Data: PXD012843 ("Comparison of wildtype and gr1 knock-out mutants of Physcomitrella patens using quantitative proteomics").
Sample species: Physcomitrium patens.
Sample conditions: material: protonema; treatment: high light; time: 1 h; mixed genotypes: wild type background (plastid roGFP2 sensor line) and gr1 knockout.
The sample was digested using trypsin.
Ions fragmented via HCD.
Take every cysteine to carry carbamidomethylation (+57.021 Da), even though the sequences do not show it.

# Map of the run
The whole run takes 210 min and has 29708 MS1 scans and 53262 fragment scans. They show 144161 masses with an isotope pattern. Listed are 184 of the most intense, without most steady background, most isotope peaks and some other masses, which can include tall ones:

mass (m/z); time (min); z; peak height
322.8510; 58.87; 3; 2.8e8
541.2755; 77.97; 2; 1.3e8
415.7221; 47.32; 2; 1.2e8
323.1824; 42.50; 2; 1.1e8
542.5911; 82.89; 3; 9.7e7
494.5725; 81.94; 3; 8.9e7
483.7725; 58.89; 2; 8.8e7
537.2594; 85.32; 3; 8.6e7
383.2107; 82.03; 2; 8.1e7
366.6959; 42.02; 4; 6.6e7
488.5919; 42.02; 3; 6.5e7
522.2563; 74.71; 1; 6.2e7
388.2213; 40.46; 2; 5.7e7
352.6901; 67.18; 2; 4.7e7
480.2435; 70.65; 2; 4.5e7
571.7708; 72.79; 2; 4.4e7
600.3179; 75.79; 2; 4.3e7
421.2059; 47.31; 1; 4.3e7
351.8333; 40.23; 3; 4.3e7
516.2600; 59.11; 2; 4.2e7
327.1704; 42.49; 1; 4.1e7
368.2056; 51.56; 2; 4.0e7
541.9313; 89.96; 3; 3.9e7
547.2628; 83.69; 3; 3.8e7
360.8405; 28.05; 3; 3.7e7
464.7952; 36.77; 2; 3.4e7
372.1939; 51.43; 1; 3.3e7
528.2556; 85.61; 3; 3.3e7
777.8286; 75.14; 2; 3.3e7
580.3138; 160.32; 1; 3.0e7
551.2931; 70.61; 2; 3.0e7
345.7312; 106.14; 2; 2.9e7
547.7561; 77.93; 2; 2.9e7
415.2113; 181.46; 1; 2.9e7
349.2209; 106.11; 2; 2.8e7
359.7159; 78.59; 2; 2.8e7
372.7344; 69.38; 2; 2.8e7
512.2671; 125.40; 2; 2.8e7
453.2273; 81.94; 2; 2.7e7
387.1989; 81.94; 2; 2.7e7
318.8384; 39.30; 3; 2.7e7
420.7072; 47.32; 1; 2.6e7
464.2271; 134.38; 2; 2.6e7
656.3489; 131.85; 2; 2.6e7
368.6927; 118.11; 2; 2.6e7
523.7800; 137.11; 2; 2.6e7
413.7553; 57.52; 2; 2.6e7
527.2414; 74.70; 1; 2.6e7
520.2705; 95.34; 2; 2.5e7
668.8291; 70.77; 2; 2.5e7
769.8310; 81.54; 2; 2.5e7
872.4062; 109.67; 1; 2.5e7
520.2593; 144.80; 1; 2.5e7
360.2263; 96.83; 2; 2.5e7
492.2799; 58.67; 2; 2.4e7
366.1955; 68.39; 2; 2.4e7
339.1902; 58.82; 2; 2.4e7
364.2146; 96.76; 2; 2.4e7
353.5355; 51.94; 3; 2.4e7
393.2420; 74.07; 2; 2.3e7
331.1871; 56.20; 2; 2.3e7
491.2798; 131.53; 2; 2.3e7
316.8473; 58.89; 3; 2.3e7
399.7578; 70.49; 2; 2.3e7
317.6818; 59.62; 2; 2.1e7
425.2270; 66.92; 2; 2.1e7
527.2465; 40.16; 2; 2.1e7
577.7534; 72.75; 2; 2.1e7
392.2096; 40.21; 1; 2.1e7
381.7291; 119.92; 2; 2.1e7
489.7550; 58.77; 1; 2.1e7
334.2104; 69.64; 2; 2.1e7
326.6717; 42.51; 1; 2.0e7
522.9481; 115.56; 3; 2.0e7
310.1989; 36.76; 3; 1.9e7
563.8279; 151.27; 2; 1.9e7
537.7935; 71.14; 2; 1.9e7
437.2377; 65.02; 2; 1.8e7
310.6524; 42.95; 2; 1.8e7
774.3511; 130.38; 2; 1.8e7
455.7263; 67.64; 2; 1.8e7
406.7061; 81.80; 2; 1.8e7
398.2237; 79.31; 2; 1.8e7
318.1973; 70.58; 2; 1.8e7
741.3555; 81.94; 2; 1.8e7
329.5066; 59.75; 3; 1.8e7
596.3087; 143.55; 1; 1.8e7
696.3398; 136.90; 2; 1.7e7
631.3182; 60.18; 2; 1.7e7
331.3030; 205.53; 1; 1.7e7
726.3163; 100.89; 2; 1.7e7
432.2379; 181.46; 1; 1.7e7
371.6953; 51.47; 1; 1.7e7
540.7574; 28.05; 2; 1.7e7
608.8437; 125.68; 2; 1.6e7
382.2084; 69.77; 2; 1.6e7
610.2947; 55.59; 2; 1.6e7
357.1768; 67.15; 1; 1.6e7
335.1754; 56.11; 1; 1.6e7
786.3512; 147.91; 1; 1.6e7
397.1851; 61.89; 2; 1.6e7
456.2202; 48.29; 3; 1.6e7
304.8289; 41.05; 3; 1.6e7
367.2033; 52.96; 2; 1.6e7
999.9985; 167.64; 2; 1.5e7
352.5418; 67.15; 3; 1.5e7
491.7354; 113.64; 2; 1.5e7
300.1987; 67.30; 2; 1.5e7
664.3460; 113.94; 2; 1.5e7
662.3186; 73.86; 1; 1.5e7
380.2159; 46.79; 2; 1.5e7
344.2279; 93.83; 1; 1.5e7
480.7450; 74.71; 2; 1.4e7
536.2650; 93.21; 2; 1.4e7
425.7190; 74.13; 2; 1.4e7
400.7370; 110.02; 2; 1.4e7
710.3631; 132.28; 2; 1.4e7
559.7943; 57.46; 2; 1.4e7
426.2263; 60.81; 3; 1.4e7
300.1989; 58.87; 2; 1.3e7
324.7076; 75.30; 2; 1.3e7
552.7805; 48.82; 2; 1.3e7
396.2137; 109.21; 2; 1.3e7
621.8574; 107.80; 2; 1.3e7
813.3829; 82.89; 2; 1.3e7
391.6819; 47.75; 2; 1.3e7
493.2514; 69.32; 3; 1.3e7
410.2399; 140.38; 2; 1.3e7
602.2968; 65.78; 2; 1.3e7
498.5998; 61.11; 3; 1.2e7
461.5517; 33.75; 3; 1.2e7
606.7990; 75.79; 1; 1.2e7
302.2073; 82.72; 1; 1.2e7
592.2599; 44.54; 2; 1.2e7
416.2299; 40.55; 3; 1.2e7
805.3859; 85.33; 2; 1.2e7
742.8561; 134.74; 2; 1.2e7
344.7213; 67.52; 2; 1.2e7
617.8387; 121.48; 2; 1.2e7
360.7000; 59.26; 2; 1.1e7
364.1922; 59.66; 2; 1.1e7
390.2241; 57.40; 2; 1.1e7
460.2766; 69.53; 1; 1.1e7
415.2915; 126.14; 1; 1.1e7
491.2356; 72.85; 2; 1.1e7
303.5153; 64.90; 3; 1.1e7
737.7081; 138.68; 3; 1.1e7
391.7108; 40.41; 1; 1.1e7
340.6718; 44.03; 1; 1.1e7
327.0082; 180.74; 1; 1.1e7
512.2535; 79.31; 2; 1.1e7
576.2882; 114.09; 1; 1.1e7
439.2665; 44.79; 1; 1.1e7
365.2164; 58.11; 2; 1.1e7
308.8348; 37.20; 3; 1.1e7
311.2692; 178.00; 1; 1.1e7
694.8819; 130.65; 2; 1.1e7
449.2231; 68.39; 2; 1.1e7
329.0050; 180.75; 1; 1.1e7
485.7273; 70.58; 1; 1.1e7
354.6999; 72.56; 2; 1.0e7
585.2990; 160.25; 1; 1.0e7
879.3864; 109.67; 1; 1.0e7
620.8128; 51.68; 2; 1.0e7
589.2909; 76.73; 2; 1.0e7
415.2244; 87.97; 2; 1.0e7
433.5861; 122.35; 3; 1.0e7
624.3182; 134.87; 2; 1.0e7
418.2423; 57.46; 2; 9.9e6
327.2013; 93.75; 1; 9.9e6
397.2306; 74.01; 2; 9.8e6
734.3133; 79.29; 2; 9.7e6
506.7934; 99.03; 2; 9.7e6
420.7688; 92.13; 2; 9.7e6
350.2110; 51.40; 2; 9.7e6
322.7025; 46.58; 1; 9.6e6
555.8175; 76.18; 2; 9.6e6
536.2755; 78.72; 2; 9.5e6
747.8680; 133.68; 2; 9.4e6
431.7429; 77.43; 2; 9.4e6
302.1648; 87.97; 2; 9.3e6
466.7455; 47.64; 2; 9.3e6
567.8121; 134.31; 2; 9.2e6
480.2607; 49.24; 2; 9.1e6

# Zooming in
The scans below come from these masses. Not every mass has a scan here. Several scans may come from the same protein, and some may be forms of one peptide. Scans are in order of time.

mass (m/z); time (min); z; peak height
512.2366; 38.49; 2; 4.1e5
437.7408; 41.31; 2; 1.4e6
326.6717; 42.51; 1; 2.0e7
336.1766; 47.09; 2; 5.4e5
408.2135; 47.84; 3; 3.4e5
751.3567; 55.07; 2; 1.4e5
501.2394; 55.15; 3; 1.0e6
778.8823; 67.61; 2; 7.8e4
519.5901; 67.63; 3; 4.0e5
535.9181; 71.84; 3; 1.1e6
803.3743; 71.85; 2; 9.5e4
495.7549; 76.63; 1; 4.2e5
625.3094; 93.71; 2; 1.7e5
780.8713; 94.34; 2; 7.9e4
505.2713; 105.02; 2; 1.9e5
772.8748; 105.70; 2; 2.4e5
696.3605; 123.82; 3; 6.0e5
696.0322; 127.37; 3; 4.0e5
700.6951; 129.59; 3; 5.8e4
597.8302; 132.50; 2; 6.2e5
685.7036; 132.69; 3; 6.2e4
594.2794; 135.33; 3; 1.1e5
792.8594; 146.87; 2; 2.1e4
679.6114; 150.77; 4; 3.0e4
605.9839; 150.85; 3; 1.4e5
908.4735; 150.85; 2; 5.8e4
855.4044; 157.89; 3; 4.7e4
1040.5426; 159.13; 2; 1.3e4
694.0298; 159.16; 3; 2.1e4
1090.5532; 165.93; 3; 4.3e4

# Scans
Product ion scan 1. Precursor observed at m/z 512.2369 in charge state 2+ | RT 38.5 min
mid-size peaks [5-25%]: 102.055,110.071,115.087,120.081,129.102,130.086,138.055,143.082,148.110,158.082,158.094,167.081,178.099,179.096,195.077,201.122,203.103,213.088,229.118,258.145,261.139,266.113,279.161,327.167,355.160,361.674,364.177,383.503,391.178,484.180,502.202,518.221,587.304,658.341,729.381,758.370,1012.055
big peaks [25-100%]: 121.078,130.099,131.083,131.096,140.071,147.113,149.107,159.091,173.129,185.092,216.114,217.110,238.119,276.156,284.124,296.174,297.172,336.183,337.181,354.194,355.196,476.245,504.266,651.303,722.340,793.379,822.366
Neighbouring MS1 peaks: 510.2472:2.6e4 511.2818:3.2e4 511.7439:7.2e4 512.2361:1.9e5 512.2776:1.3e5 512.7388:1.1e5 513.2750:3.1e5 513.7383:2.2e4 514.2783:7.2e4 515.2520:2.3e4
Ranking: {"ETAAM[+15.9949]LDEK": 0.99}
Protein: ATP synthase subunit b', chloroplastic (LOC112283476, A0A2K1KGT6)
Explained peaks: 147.113 [y1], 276.156 [y2], 504.266 [y4], 651.303 [y5], 722.340 [y6], 361.674 [y6(2+)], 793.379 [y7], 129.102 [y1-H2O], 130.086 [y1-NH3], 258.145 [y2-H2O], 587.304 [y5-CH4SO], 658.341 [y6-CH4SO], 729.381 [y7-CH4SO], 213.088 [b2-H2O], 284.124 [b3-H2O], 355.160 [b4-H2O], 502.202 [b5-H2O], 102.055 [a1], 203.103 [a2]

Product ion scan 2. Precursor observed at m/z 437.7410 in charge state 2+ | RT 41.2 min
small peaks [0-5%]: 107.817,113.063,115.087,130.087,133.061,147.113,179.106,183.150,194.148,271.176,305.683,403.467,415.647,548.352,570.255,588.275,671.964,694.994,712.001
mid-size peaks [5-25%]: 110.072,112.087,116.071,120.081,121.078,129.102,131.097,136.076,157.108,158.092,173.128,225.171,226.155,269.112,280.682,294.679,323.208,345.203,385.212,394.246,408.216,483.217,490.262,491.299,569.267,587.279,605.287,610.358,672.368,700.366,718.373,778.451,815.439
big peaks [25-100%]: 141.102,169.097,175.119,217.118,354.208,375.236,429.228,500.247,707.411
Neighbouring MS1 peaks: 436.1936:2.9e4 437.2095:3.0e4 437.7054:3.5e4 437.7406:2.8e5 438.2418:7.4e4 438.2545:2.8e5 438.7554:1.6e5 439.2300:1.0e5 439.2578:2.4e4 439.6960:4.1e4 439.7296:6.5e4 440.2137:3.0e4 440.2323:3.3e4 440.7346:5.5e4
Ranking: {"RLDDSLR": 0.99}
Protein: 3-oxoacyl-[acyl-carrier-protein] synthase I, chloroplastic (LOC112290697, A0A2K1JLB3)
Explained peaks: 175.119 [y1], 375.236 [y3], 490.262 [y4], 605.287 [y5], 718.373 [y6], 500.247 [b4], 587.279 [b5], 700.366 [b6], 157.108 [y1-H2O], 158.092 [y1-NH3], 271.176 [y2-NH3], 483.217 [b4-NH3], 569.267 [b5-H2O], 570.255 [b5-NH3], 672.368 [a6], 429.228 [parent-NH3(2+)], 112.087 [imm R-NH3]

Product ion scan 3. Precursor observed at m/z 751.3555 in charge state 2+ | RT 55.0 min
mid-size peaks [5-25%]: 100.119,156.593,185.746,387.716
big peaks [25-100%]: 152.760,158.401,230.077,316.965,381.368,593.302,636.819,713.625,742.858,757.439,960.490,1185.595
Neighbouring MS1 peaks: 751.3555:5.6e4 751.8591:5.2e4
Ranking: {"NDSPQTASRPWDK": 0.90}
Protein: 3-oxoacyl-[acyl-carrier-protein] synthase I, chloroplastic (LOC112290697, A0A2K1JLB3)
Explained peaks: 960.490 [y8], 1185.595 [y10], 593.302 [y10(2+)], 636.819 [y11(2+)], 230.077 [b2]

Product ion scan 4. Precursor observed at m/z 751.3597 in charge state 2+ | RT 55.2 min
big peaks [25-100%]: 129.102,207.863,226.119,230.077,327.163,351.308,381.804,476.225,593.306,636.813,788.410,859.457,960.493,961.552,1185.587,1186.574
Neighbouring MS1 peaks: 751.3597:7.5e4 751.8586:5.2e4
Same precursor as scan 3 and at about the same time. The peaks in common include scan 3's b2, y8, y10, y10(2+) and y11(2+).
Ranking: {"NDSPQTASRPWDK": 0.90}
Protein: 3-oxoacyl-[acyl-carrier-protein] synthase I, chloroplastic (LOC112290697, A0A2K1JLB3)
Explained peaks: 788.410 [y6], 859.457 [y7], 960.493 [y8], 1185.587 [y10], 593.306 [y10(2+)], 636.813 [y11(2+)], 230.077 [b2], 129.102 [y1-H2O], 226.119 [internal PQ]

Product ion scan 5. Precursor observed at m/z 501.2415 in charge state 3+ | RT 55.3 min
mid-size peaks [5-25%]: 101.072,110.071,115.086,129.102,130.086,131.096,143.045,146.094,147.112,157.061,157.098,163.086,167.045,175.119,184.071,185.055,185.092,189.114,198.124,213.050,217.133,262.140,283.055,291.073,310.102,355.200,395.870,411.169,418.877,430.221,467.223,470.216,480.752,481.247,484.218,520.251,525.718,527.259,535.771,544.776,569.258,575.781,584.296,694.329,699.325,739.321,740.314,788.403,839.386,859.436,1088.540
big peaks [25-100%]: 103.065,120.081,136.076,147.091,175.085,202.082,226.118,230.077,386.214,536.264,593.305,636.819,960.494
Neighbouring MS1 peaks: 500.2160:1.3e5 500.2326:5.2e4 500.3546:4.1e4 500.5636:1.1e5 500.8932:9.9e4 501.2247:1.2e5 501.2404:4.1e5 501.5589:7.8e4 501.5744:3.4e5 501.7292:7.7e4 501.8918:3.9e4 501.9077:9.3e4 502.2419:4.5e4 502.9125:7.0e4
The same neutral mass as scan 4, in a different charge state and at about the same time. Recurring here: scan 4's b2, y6, y8, y10(2+) and y11(2+).
Ranking: {"NDSPQTASRPWDK": 0.99}
Protein: 3-oxoacyl-[acyl-carrier-protein] synthase I, chloroplastic (LOC112290697, A0A2K1JLB3)
Explained peaks: 147.112 [y1], 262.140 [y2], 788.403 [y6], 859.436 [y7], 430.221 [y7(2+)], 960.494 [y8], 480.752 [y8(2+)], 1088.540 [y9], 544.776 [y9(2+)], 593.305 [y10(2+)], 395.870 [y10(3+)], 636.819 [y11(2+)], 694.329 [y12(2+)], 230.077 [b2], 129.102 [y1-H2O], 130.086 [y1-NH3], 527.259 [y4-H2O], 535.771 [y9-H2O(2+)], 536.264 [y9-NH3(2+)], 584.296 [y10-H2O(2+)], 213.050 [b2-NH3], 470.216 [b9-H2O(2+)], 202.082 [a2], 157.098 [internal SP-CO], 185.092 [internal SP], 198.124 [internal PQ-CO], 226.118 [internal PQ], 101.072 [imm Q]

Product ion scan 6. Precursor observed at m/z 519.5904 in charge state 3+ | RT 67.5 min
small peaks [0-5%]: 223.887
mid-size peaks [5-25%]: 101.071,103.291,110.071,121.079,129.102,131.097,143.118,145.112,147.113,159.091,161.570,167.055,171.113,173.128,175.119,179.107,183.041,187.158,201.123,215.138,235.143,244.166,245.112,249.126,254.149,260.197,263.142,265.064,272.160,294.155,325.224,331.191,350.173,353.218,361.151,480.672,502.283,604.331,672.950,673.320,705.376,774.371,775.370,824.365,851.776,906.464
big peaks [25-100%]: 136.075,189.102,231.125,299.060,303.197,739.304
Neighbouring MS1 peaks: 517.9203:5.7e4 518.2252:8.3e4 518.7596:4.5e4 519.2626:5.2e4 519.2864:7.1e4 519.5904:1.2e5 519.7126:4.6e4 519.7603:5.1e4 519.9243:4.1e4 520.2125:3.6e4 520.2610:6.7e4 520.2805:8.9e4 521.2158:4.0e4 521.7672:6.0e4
Ranking: {"GVHNDTDLTTQDLK": 0.90}
Protein: pyruvate, phosphate dikinase (LOC112282274, A0A2K1KKP9)
Explained peaks: 147.113 [y1], 260.197 [y2], 604.331 [y5], 705.376 [y6], 294.155 [b3], 739.304 [b7], 361.151 [b7-H2O(2+)], 129.102 [a2], 101.071 [imm Q], 110.071 [imm H]

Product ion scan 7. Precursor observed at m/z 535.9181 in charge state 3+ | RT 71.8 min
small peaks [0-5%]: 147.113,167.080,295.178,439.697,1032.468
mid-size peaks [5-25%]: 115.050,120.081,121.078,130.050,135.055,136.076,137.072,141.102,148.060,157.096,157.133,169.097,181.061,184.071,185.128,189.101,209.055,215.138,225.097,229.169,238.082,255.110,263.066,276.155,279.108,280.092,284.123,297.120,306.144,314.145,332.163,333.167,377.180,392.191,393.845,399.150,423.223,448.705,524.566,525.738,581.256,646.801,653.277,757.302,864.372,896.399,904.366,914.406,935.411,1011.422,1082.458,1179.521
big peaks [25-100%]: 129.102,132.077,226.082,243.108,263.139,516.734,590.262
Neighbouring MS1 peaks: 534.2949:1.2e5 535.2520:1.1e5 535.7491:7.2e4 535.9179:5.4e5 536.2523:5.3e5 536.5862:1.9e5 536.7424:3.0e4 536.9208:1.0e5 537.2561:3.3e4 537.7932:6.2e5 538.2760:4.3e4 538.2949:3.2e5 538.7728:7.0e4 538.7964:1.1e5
Ranking: {"NQAIPADDKDDFKE": 0.99}
Protein: Uncharacterized protein (LOC112282724, A0A2K1KIV2)
Explained peaks: 148.060 [y1], 276.155 [y2], 423.223 [y3], 653.277 [y5], 896.399 [y7], 448.705 [y7(2+)], 1011.422 [y8], 1082.458 [y9], 1179.521 [y10], 590.262 [y10(2+)], 646.801 [y11(2+)], 243.108 [b2], 314.145 [b3], 130.050 [y1-H2O], 439.697 [y7-H2O(2+)], 581.256 [y10-H2O(2+)], 225.097 [b2-H2O], 226.082 [b2-NH3], 297.120 [b3-NH3], 525.738 [b10-H2O(2+)], 284.123 [internal PAD], 399.150 [internal PADD], 120.081 [imm F]

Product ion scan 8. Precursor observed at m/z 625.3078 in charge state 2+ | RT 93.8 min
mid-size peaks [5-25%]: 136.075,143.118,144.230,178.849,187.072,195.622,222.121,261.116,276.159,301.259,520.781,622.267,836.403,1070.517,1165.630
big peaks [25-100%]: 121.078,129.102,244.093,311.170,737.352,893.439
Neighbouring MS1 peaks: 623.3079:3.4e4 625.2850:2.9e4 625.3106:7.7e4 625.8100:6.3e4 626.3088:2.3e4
Ranking: {"ADGLGVSTCIEK": 0.99}
Protein: a variant or close relative of 3-oxoacyl-[acyl-carrier-protein] synthase I, chloroplastic (LOC112290697, A0A2K1JLB3)
Explained peaks: 276.159 [y2], 737.352 [y6], 893.439 [y8], 187.072 [b2], 244.093 [b3], 129.102 [y1-H2O]

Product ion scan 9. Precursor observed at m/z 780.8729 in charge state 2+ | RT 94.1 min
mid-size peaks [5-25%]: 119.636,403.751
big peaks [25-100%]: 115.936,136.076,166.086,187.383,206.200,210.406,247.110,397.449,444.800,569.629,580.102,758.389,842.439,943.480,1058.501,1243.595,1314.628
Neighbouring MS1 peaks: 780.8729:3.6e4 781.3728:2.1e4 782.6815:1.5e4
Ranking: {"VM[+15.9949]ANADTPEDALAAR": 0.90}
Protein: pyruvate, phosphate dikinase (LOC112282274, A0A2K1KKP9)
Explained peaks: 842.439 [y8], 943.480 [y9], 1058.501 [y10], 1243.595 [y12], 1314.628 [y13], 247.110 [b2]

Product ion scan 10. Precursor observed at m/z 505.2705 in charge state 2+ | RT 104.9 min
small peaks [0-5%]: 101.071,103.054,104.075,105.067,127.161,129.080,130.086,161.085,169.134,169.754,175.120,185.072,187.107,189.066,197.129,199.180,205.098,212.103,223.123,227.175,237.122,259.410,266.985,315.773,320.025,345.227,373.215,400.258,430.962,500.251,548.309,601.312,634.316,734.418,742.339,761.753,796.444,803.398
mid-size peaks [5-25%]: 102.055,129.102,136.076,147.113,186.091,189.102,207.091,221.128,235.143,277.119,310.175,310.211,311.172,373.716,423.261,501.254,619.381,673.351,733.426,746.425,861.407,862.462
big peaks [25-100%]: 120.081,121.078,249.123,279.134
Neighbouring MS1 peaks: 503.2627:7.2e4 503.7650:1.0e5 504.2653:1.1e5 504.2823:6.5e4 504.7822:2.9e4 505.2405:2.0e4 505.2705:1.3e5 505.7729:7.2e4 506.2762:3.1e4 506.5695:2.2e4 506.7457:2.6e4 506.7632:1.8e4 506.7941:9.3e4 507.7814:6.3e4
Ranking: {"FENPVLYK": 0.99}
Protein: pyruvate, phosphate dikinase (LOC112282274, A0A2K1KKP9)
Explained peaks: 147.113 [y1], 310.175 [y2], 423.261 [y3], 619.381 [y5], 733.426 [y6], 862.462 [y7], 277.119 [b2], 129.102 [y1-H2O], 130.086 [y1-NH3], 249.123 [a2], 169.134 [internal PV-CO], 197.129 [internal PV], 212.103 [internal NP], 310.211 [internal PVL], 311.172 [internal NPV], 102.055 [imm E], 120.081 [imm F], 136.076 [imm Y]

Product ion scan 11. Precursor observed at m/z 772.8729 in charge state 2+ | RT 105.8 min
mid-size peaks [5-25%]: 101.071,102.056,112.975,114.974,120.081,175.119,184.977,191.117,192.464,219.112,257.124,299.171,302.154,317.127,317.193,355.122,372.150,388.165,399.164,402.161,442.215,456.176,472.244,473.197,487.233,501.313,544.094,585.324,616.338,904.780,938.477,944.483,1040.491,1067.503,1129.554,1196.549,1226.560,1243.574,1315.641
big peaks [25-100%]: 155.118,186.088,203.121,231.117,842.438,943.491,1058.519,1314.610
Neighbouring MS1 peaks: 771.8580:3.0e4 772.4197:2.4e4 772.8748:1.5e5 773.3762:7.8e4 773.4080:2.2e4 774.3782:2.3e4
Relative to scan 9, the neutral mass is about 16.00 Da lighter. The peaks in common include that scan's y8, y9, y10, y12 and y13. Shifted by that mass: scan 9's b2 to 231.117.
Ranking: {"VMANADTPEDALAAR": 0.99}
Protein: pyruvate, phosphate dikinase (LOC112282274, A0A2K1KKP9)
Explained peaks: 175.119 [y1], 317.193 [y3], 501.313 [y5], 616.338 [y6], 842.438 [y8], 943.491 [y9], 472.244 [y9(2+)], 1058.519 [y10], 1129.554 [y11], 1243.574 [y12], 1314.610 [y13], 231.117 [b2], 302.154 [b3], 487.233 [b5], 1040.491 [y10-H2O], 1226.560 [y12-NH3], 399.164 [b4-NH3], 203.121 [a2], 186.088 [internal AN], 257.124 [internal ANA], 317.127 [internal MAN], 372.150 [internal ANAD], 388.165 [internal MANA], 402.161 [internal NADT], 102.056 [imm E]

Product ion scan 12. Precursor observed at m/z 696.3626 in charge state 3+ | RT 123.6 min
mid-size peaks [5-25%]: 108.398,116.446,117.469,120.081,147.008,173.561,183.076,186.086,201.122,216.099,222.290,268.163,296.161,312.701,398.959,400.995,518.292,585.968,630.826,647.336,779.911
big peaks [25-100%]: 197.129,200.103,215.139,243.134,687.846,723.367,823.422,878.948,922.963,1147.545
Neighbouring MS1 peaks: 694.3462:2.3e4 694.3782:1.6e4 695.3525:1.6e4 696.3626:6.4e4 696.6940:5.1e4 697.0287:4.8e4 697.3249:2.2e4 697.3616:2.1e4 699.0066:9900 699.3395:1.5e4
Ranking: {"ELAQSLANLDEQKEETLR": 0.99}
Protein: a variant or close relative of ATP synthase subunit b', chloroplastic (LOC112283476, A0A2K1KGT6)
Explained peaks: 518.292 [y4], 647.336 [y5], 1147.545 [y9], 630.826 [y10(2+)], 687.846 [y11(2+)], 723.367 [y12(2+)], 779.911 [y13(2+)], 823.422 [y14(2+)], 922.963 [y16(2+)], 243.134 [b2], 878.948 [y15-NH3(2+)], 296.161 [b3-H2O], 215.139 [a2], 186.086 [internal AN], 200.103 [internal AQ], 201.122 [internal SL], 216.099 [internal QS]

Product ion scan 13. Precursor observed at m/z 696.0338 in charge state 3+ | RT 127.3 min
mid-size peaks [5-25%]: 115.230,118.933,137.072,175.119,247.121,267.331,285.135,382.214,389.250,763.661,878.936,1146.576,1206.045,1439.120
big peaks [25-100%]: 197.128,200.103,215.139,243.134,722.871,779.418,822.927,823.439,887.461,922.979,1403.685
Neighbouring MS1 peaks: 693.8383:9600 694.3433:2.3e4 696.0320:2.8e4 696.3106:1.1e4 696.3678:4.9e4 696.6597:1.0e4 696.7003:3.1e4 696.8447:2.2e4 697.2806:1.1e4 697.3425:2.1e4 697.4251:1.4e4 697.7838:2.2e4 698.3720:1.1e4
Ranking: {"ELAQSLANLEEQKQDTLR": 0.90}
Protein: a variant or close relative of ATP synthase subunit b', chloroplastic (LOC112283476, A0A2K1KGT6)
Explained peaks: 175.119 [y1], 389.250 [y3], 1146.576 [y9], 722.871 [y12(2+)], 779.418 [y13(2+)], 822.927 [y14(2+)], 243.134 [b2], 215.139 [a2], 200.103 [internal AQ]

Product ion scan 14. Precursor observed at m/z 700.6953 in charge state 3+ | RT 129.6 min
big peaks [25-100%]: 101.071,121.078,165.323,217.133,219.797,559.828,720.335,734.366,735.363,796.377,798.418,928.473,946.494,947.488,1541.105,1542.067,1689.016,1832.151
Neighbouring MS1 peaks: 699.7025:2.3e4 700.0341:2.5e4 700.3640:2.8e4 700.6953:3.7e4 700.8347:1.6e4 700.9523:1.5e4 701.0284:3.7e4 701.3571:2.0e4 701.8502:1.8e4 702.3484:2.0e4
Ranking: none found

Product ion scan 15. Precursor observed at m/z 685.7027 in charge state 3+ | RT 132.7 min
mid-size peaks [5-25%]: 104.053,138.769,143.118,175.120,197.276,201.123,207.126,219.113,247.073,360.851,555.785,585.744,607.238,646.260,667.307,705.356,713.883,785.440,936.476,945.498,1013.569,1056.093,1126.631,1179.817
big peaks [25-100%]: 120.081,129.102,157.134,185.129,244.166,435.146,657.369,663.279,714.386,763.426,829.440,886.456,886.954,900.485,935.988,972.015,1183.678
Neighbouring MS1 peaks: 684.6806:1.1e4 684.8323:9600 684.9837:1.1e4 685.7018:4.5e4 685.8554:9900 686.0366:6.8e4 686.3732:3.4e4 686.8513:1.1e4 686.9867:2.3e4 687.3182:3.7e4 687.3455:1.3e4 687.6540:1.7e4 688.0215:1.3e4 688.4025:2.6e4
Ranking: {"IAVDMVNEGLIDKPTAVNR": 0.99}
Protein: pyruvate, phosphate dikinase (LOC112282274, A0A2K1KKP9)
Explained peaks: 175.120 [y1], 657.369 [y6], 900.485 [y8], 1013.569 [y9], 1183.678 [y11], 713.883 [y13(2+)], 763.426 [y14(2+)], 886.456 [y16(2+)], 935.988 [y17(2+)], 185.129 [b2], 157.134 [a2], 247.073 [internal DM], 104.053 [imm M], 714.386 [y13(2+) isotope], 886.954 [y16(2+) isotope]

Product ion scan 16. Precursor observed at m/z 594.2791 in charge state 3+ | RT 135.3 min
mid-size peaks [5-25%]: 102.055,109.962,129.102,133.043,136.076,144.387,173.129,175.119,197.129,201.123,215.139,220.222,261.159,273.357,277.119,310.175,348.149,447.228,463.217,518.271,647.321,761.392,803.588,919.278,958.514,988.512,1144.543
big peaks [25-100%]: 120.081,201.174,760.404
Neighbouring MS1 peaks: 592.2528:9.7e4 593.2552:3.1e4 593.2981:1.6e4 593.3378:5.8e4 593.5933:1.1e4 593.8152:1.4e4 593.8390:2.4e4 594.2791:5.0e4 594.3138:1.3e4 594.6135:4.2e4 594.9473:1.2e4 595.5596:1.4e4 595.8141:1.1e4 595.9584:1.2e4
Ranking: {"ELFENCDILEAHYK": 0.90}
Protein: pyruvate, phosphate dikinase (LOC112282274, A0A2K1KKP9)
Explained peaks: 310.175 [y2], 447.228 [y3], 518.271 [y4], 647.321 [y5], 760.404 [y6], 988.512 [y8], 129.102 [y1-H2O], 102.055 [a1], 215.139 [a2], 261.159 [internal LF], 277.119 [internal FE], 120.081 [imm F], 133.043 [imm C(cam)], 136.076 [imm Y]

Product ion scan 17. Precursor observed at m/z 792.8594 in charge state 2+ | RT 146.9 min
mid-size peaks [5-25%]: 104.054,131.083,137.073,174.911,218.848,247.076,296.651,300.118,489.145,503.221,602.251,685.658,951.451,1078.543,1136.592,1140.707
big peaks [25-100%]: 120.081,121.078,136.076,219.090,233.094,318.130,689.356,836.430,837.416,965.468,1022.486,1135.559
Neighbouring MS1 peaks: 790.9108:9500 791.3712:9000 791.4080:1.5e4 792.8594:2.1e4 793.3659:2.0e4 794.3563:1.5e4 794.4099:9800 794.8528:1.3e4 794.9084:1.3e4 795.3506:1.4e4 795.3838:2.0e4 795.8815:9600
Ranking: {"EMMDIEFTVQEGR": 0.90}
Protein: pyruvate, phosphate dikinase (LOC112282274, A0A2K1KKP9)
Explained peaks: 689.356 [y6], 836.430 [y7], 965.468 [y8], 1078.543 [y9], 489.145 [b4-H2O], 233.094 [a2], 104.054 [imm M], 120.081 [imm F]

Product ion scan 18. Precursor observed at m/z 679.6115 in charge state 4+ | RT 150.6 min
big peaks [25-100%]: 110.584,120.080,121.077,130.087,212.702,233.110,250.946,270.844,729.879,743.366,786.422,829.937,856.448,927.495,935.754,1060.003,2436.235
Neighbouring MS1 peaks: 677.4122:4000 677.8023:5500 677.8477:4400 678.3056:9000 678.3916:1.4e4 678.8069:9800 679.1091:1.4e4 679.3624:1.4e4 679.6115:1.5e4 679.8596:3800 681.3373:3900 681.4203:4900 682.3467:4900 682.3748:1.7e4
Ranking: {"NRIETELAQSLANLEEQKQETLR isolated at M+2": 0.90}
Protein: ATP synthase subunit b', chloroplastic (LOC112283476, A0A2K1KGT6)
Explained peaks: 729.879 [y12(2+)], 786.422 [y13(2+)], 829.937 [y14(2+)], 743.366 [b6], 856.448 [b7], 927.495 [b8]

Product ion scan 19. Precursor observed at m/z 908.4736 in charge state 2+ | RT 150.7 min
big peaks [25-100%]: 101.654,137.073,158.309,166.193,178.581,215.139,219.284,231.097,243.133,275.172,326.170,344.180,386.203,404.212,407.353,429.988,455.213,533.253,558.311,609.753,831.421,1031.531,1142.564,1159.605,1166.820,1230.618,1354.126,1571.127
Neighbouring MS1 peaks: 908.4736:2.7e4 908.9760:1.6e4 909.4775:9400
Ranking: {"IETELAQSLANLEEQK": 0.99}
Protein: ATP synthase subunit b', chloroplastic (LOC112283476, A0A2K1KGT6)
Explained peaks: 275.172 [y2], 404.212 [y3], 533.253 [y4], 831.421 [y7], 1031.531 [y9], 1159.605 [y10], 1230.618 [y11], 243.133 [b2], 344.180 [b3], 386.203 [y3-H2O], 1142.564 [y10-NH3], 326.170 [b3-H2O], 455.213 [b4-H2O], 215.139 [a2], 231.097 [internal ET]

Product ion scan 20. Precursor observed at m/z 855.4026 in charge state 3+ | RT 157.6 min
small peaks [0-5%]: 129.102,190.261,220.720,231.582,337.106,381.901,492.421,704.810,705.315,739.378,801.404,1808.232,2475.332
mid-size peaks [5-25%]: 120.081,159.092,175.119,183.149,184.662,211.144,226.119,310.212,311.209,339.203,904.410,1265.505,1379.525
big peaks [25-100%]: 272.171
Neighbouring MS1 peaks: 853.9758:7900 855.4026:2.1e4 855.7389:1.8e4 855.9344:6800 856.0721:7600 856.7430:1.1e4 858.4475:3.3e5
Ranking: {"GAPIVAEYLGGAVTCDAYHMTDPR": 0.90}
Protein: 3-oxoacyl-[acyl-carrier-protein] synthase I, chloroplastic (LOC112290697, A0A2K1JLB3)
Explained peaks: 175.119 [y1], 272.171 [y2], 1265.505 [y10], 226.119 [b3], 339.203 [b4], 311.209 [a4], 183.149 [internal PI-CO], 211.144 [internal PI], 310.212 [internal PIV]

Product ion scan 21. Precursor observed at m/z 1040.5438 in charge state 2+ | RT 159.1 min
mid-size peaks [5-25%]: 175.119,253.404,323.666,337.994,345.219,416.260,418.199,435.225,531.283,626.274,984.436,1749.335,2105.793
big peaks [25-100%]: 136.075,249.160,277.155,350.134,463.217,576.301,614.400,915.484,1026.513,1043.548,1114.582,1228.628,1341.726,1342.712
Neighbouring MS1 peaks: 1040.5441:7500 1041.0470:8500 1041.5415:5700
Ranking: {"LYGEYLINAQGEDVVAGIR": 0.99}
Protein: pyruvate, phosphate dikinase (LOC112282274, A0A2K1KKP9)
Explained peaks: 175.119 [y1], 345.219 [y3], 416.260 [y4], 614.400 [y6], 915.484 [y9], 1043.548 [y10], 1114.582 [y11], 1228.628 [y12], 1341.726 [y13], 277.155 [b2], 463.217 [b4], 626.274 [b5], 1026.513 [y10-NH3], 249.160 [a2], 435.225 [a4], 350.134 [internal YGE], 136.075 [imm Y]

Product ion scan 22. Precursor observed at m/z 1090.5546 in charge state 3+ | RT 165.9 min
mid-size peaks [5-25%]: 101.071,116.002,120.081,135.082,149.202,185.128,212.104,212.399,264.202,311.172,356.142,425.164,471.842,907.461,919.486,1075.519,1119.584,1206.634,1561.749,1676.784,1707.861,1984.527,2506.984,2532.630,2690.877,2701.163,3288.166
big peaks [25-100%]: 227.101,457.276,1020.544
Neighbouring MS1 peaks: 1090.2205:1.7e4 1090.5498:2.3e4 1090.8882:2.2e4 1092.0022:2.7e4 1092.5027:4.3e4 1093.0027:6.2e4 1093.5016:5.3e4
Ranking: {"AIQTGWLHPSINQFNPEESVTFDTVPNVK isolated at M+1": 0.90}
Protein: 3-oxoacyl-[acyl-carrier-protein] synthase I, chloroplastic (LOC112290697, A0A2K1JLB3)
Explained peaks: 457.276 [y4], 919.486 [y8], 1020.544 [y9], 1119.584 [y10], 1206.634 [y11], 1561.749 [y14], 185.128 [b2], 907.461 [b8], 1707.861 [b15], 1075.519 [b19(2+)], 212.104 [internal NP], 227.101 [internal PE], 311.172 [internal VPN], 356.142 [internal PEE], 101.071 [imm Q], 120.081 [imm F]

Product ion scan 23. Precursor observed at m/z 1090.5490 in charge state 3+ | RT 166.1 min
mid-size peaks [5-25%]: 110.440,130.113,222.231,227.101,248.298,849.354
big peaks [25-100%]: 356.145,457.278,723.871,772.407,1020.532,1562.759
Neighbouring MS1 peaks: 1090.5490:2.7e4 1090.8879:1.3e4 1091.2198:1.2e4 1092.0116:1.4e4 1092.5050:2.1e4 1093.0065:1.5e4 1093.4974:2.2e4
Ranking: {"AIQTGWLHPSINQFNPEESVTFDTVPNVK isolated at M+1": 0.55, "AIQTGWLHPSINQFN[+0.9840]PEESVTFDTVPNVK": 0.05, "other": 0.40}
Protein: 3-oxoacyl-[acyl-carrier-protein] synthase I, chloroplastic (LOC112290697, A0A2K1JLB3), if the peptide is right
Explained peaks, taking the likeliest candidate: 457.278 [y4], 772.407 [y7], 1020.532 [y9], 723.871 [b13(2+)], 227.101 [internal PE], 356.145 [internal PEE]

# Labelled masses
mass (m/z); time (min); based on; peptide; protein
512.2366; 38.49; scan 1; ETAAM[+15.9949]LDEK; ATP synthase subunit b', chloroplastic (A0A2K1KGT6)
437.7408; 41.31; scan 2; RLDDSLR; 3-oxoacyl-[acyl-carrier-protein] synthase I, chloroplastic (A0A2K1JLB3)
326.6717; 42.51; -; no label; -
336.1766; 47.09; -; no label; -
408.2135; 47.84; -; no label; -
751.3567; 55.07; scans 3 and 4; NDSPQTASRPWDK; 3-oxoacyl-[acyl-carrier-protein] synthase I, chloroplastic (A0A2K1JLB3)
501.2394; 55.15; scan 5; NDSPQTASRPWDK; 3-oxoacyl-[acyl-carrier-protein] synthase I, chloroplastic (A0A2K1JLB3)
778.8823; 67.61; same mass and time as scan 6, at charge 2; GVHNDTDLTTQDLK; pyruvate, phosphate dikinase (A0A2K1KKP9)
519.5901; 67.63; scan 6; GVHNDTDLTTQDLK; pyruvate, phosphate dikinase (A0A2K1KKP9)
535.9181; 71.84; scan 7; NQAIPADDKDDFKE; Uncharacterized protein (A0A2K1KIV2)
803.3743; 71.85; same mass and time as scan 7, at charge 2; NQAIPADDKDDFKE; Uncharacterized protein (A0A2K1KIV2)
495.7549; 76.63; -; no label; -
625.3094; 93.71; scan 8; ADGLGVSTCIEK; a variant or close relative of 3-oxoacyl-[acyl-carrier-protein] synthase I, chloroplastic (A0A2K1JLB3)
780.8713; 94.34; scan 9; VM[+15.9949]ANADTPEDALAAR; pyruvate, phosphate dikinase (A0A2K1KKP9)
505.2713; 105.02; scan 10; FENPVLYK; pyruvate, phosphate dikinase (A0A2K1KKP9)
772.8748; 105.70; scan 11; VMANADTPEDALAAR; pyruvate, phosphate dikinase (A0A2K1KKP9)
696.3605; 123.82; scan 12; ELAQSLANLDEQKEETLR; a variant or close relative of ATP synthase subunit b', chloroplastic (A0A2K1KGT6)
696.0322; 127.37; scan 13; ELAQSLANLEEQKQDTLR; a variant or close relative of ATP synthase subunit b', chloroplastic (A0A2K1KGT6)
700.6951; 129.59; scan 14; no label; -
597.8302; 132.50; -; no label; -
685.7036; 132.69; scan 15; IAVDMVNEGLIDKPTAVNR; pyruvate, phosphate dikinase (A0A2K1KKP9)
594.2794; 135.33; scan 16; ELFENCDILEAHYK; pyruvate, phosphate dikinase (A0A2K1KKP9)
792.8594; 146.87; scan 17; EMMDIEFTVQEGR; pyruvate, phosphate dikinase (A0A2K1KKP9)
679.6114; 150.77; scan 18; NRIETELAQSLANLEEQKQETLR isolated at M+2; ATP synthase subunit b', chloroplastic (A0A2K1KGT6)
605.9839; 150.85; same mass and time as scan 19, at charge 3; IETELAQSLANLEEQK; ATP synthase subunit b', chloroplastic (A0A2K1KGT6)
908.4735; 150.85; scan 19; IETELAQSLANLEEQK; ATP synthase subunit b', chloroplastic (A0A2K1KGT6)
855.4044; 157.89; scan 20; GAPIVAEYLGGAVTCDAYHMTDPR; 3-oxoacyl-[acyl-carrier-protein] synthase I, chloroplastic (A0A2K1JLB3)
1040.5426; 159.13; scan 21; LYGEYLINAQGEDVVAGIR; pyruvate, phosphate dikinase (A0A2K1KKP9)
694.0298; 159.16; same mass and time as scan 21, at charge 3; LYGEYLINAQGEDVVAGIR; pyruvate, phosphate dikinase (A0A2K1KKP9)
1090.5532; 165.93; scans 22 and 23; AIQTGWLHPSINQFNPEESVTFDTVPNVK isolated at M+1; 3-oxoacyl-[acyl-carrier-protein] synthase I, chloroplastic (A0A2K1JLB3)

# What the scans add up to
- Scans 1, 12, 13, 18 and 19: 5 peptides of ATP synthase subunit b', chloroplastic (LOC112283476, A0A2K1KGT6) or of its close relatives.
- Scans 2, 3, 4, 5, 8, 20 and 22: 5 peptides of 3-oxoacyl-[acyl-carrier-protein] synthase I, chloroplastic (LOC112290697, A0A2K1JLB3) or of its close relatives. Scan 23 may belong here too.
- Scans 6, 9, 10, 11, 15, 16, 17 and 21: 7 peptides of pyruvate, phosphate dikinase (LOC112282274, A0A2K1KKP9). These scans cover residues 262-275, 365-383, 401-427, 446-464, 478-485 and 633-647 of its 972 residues.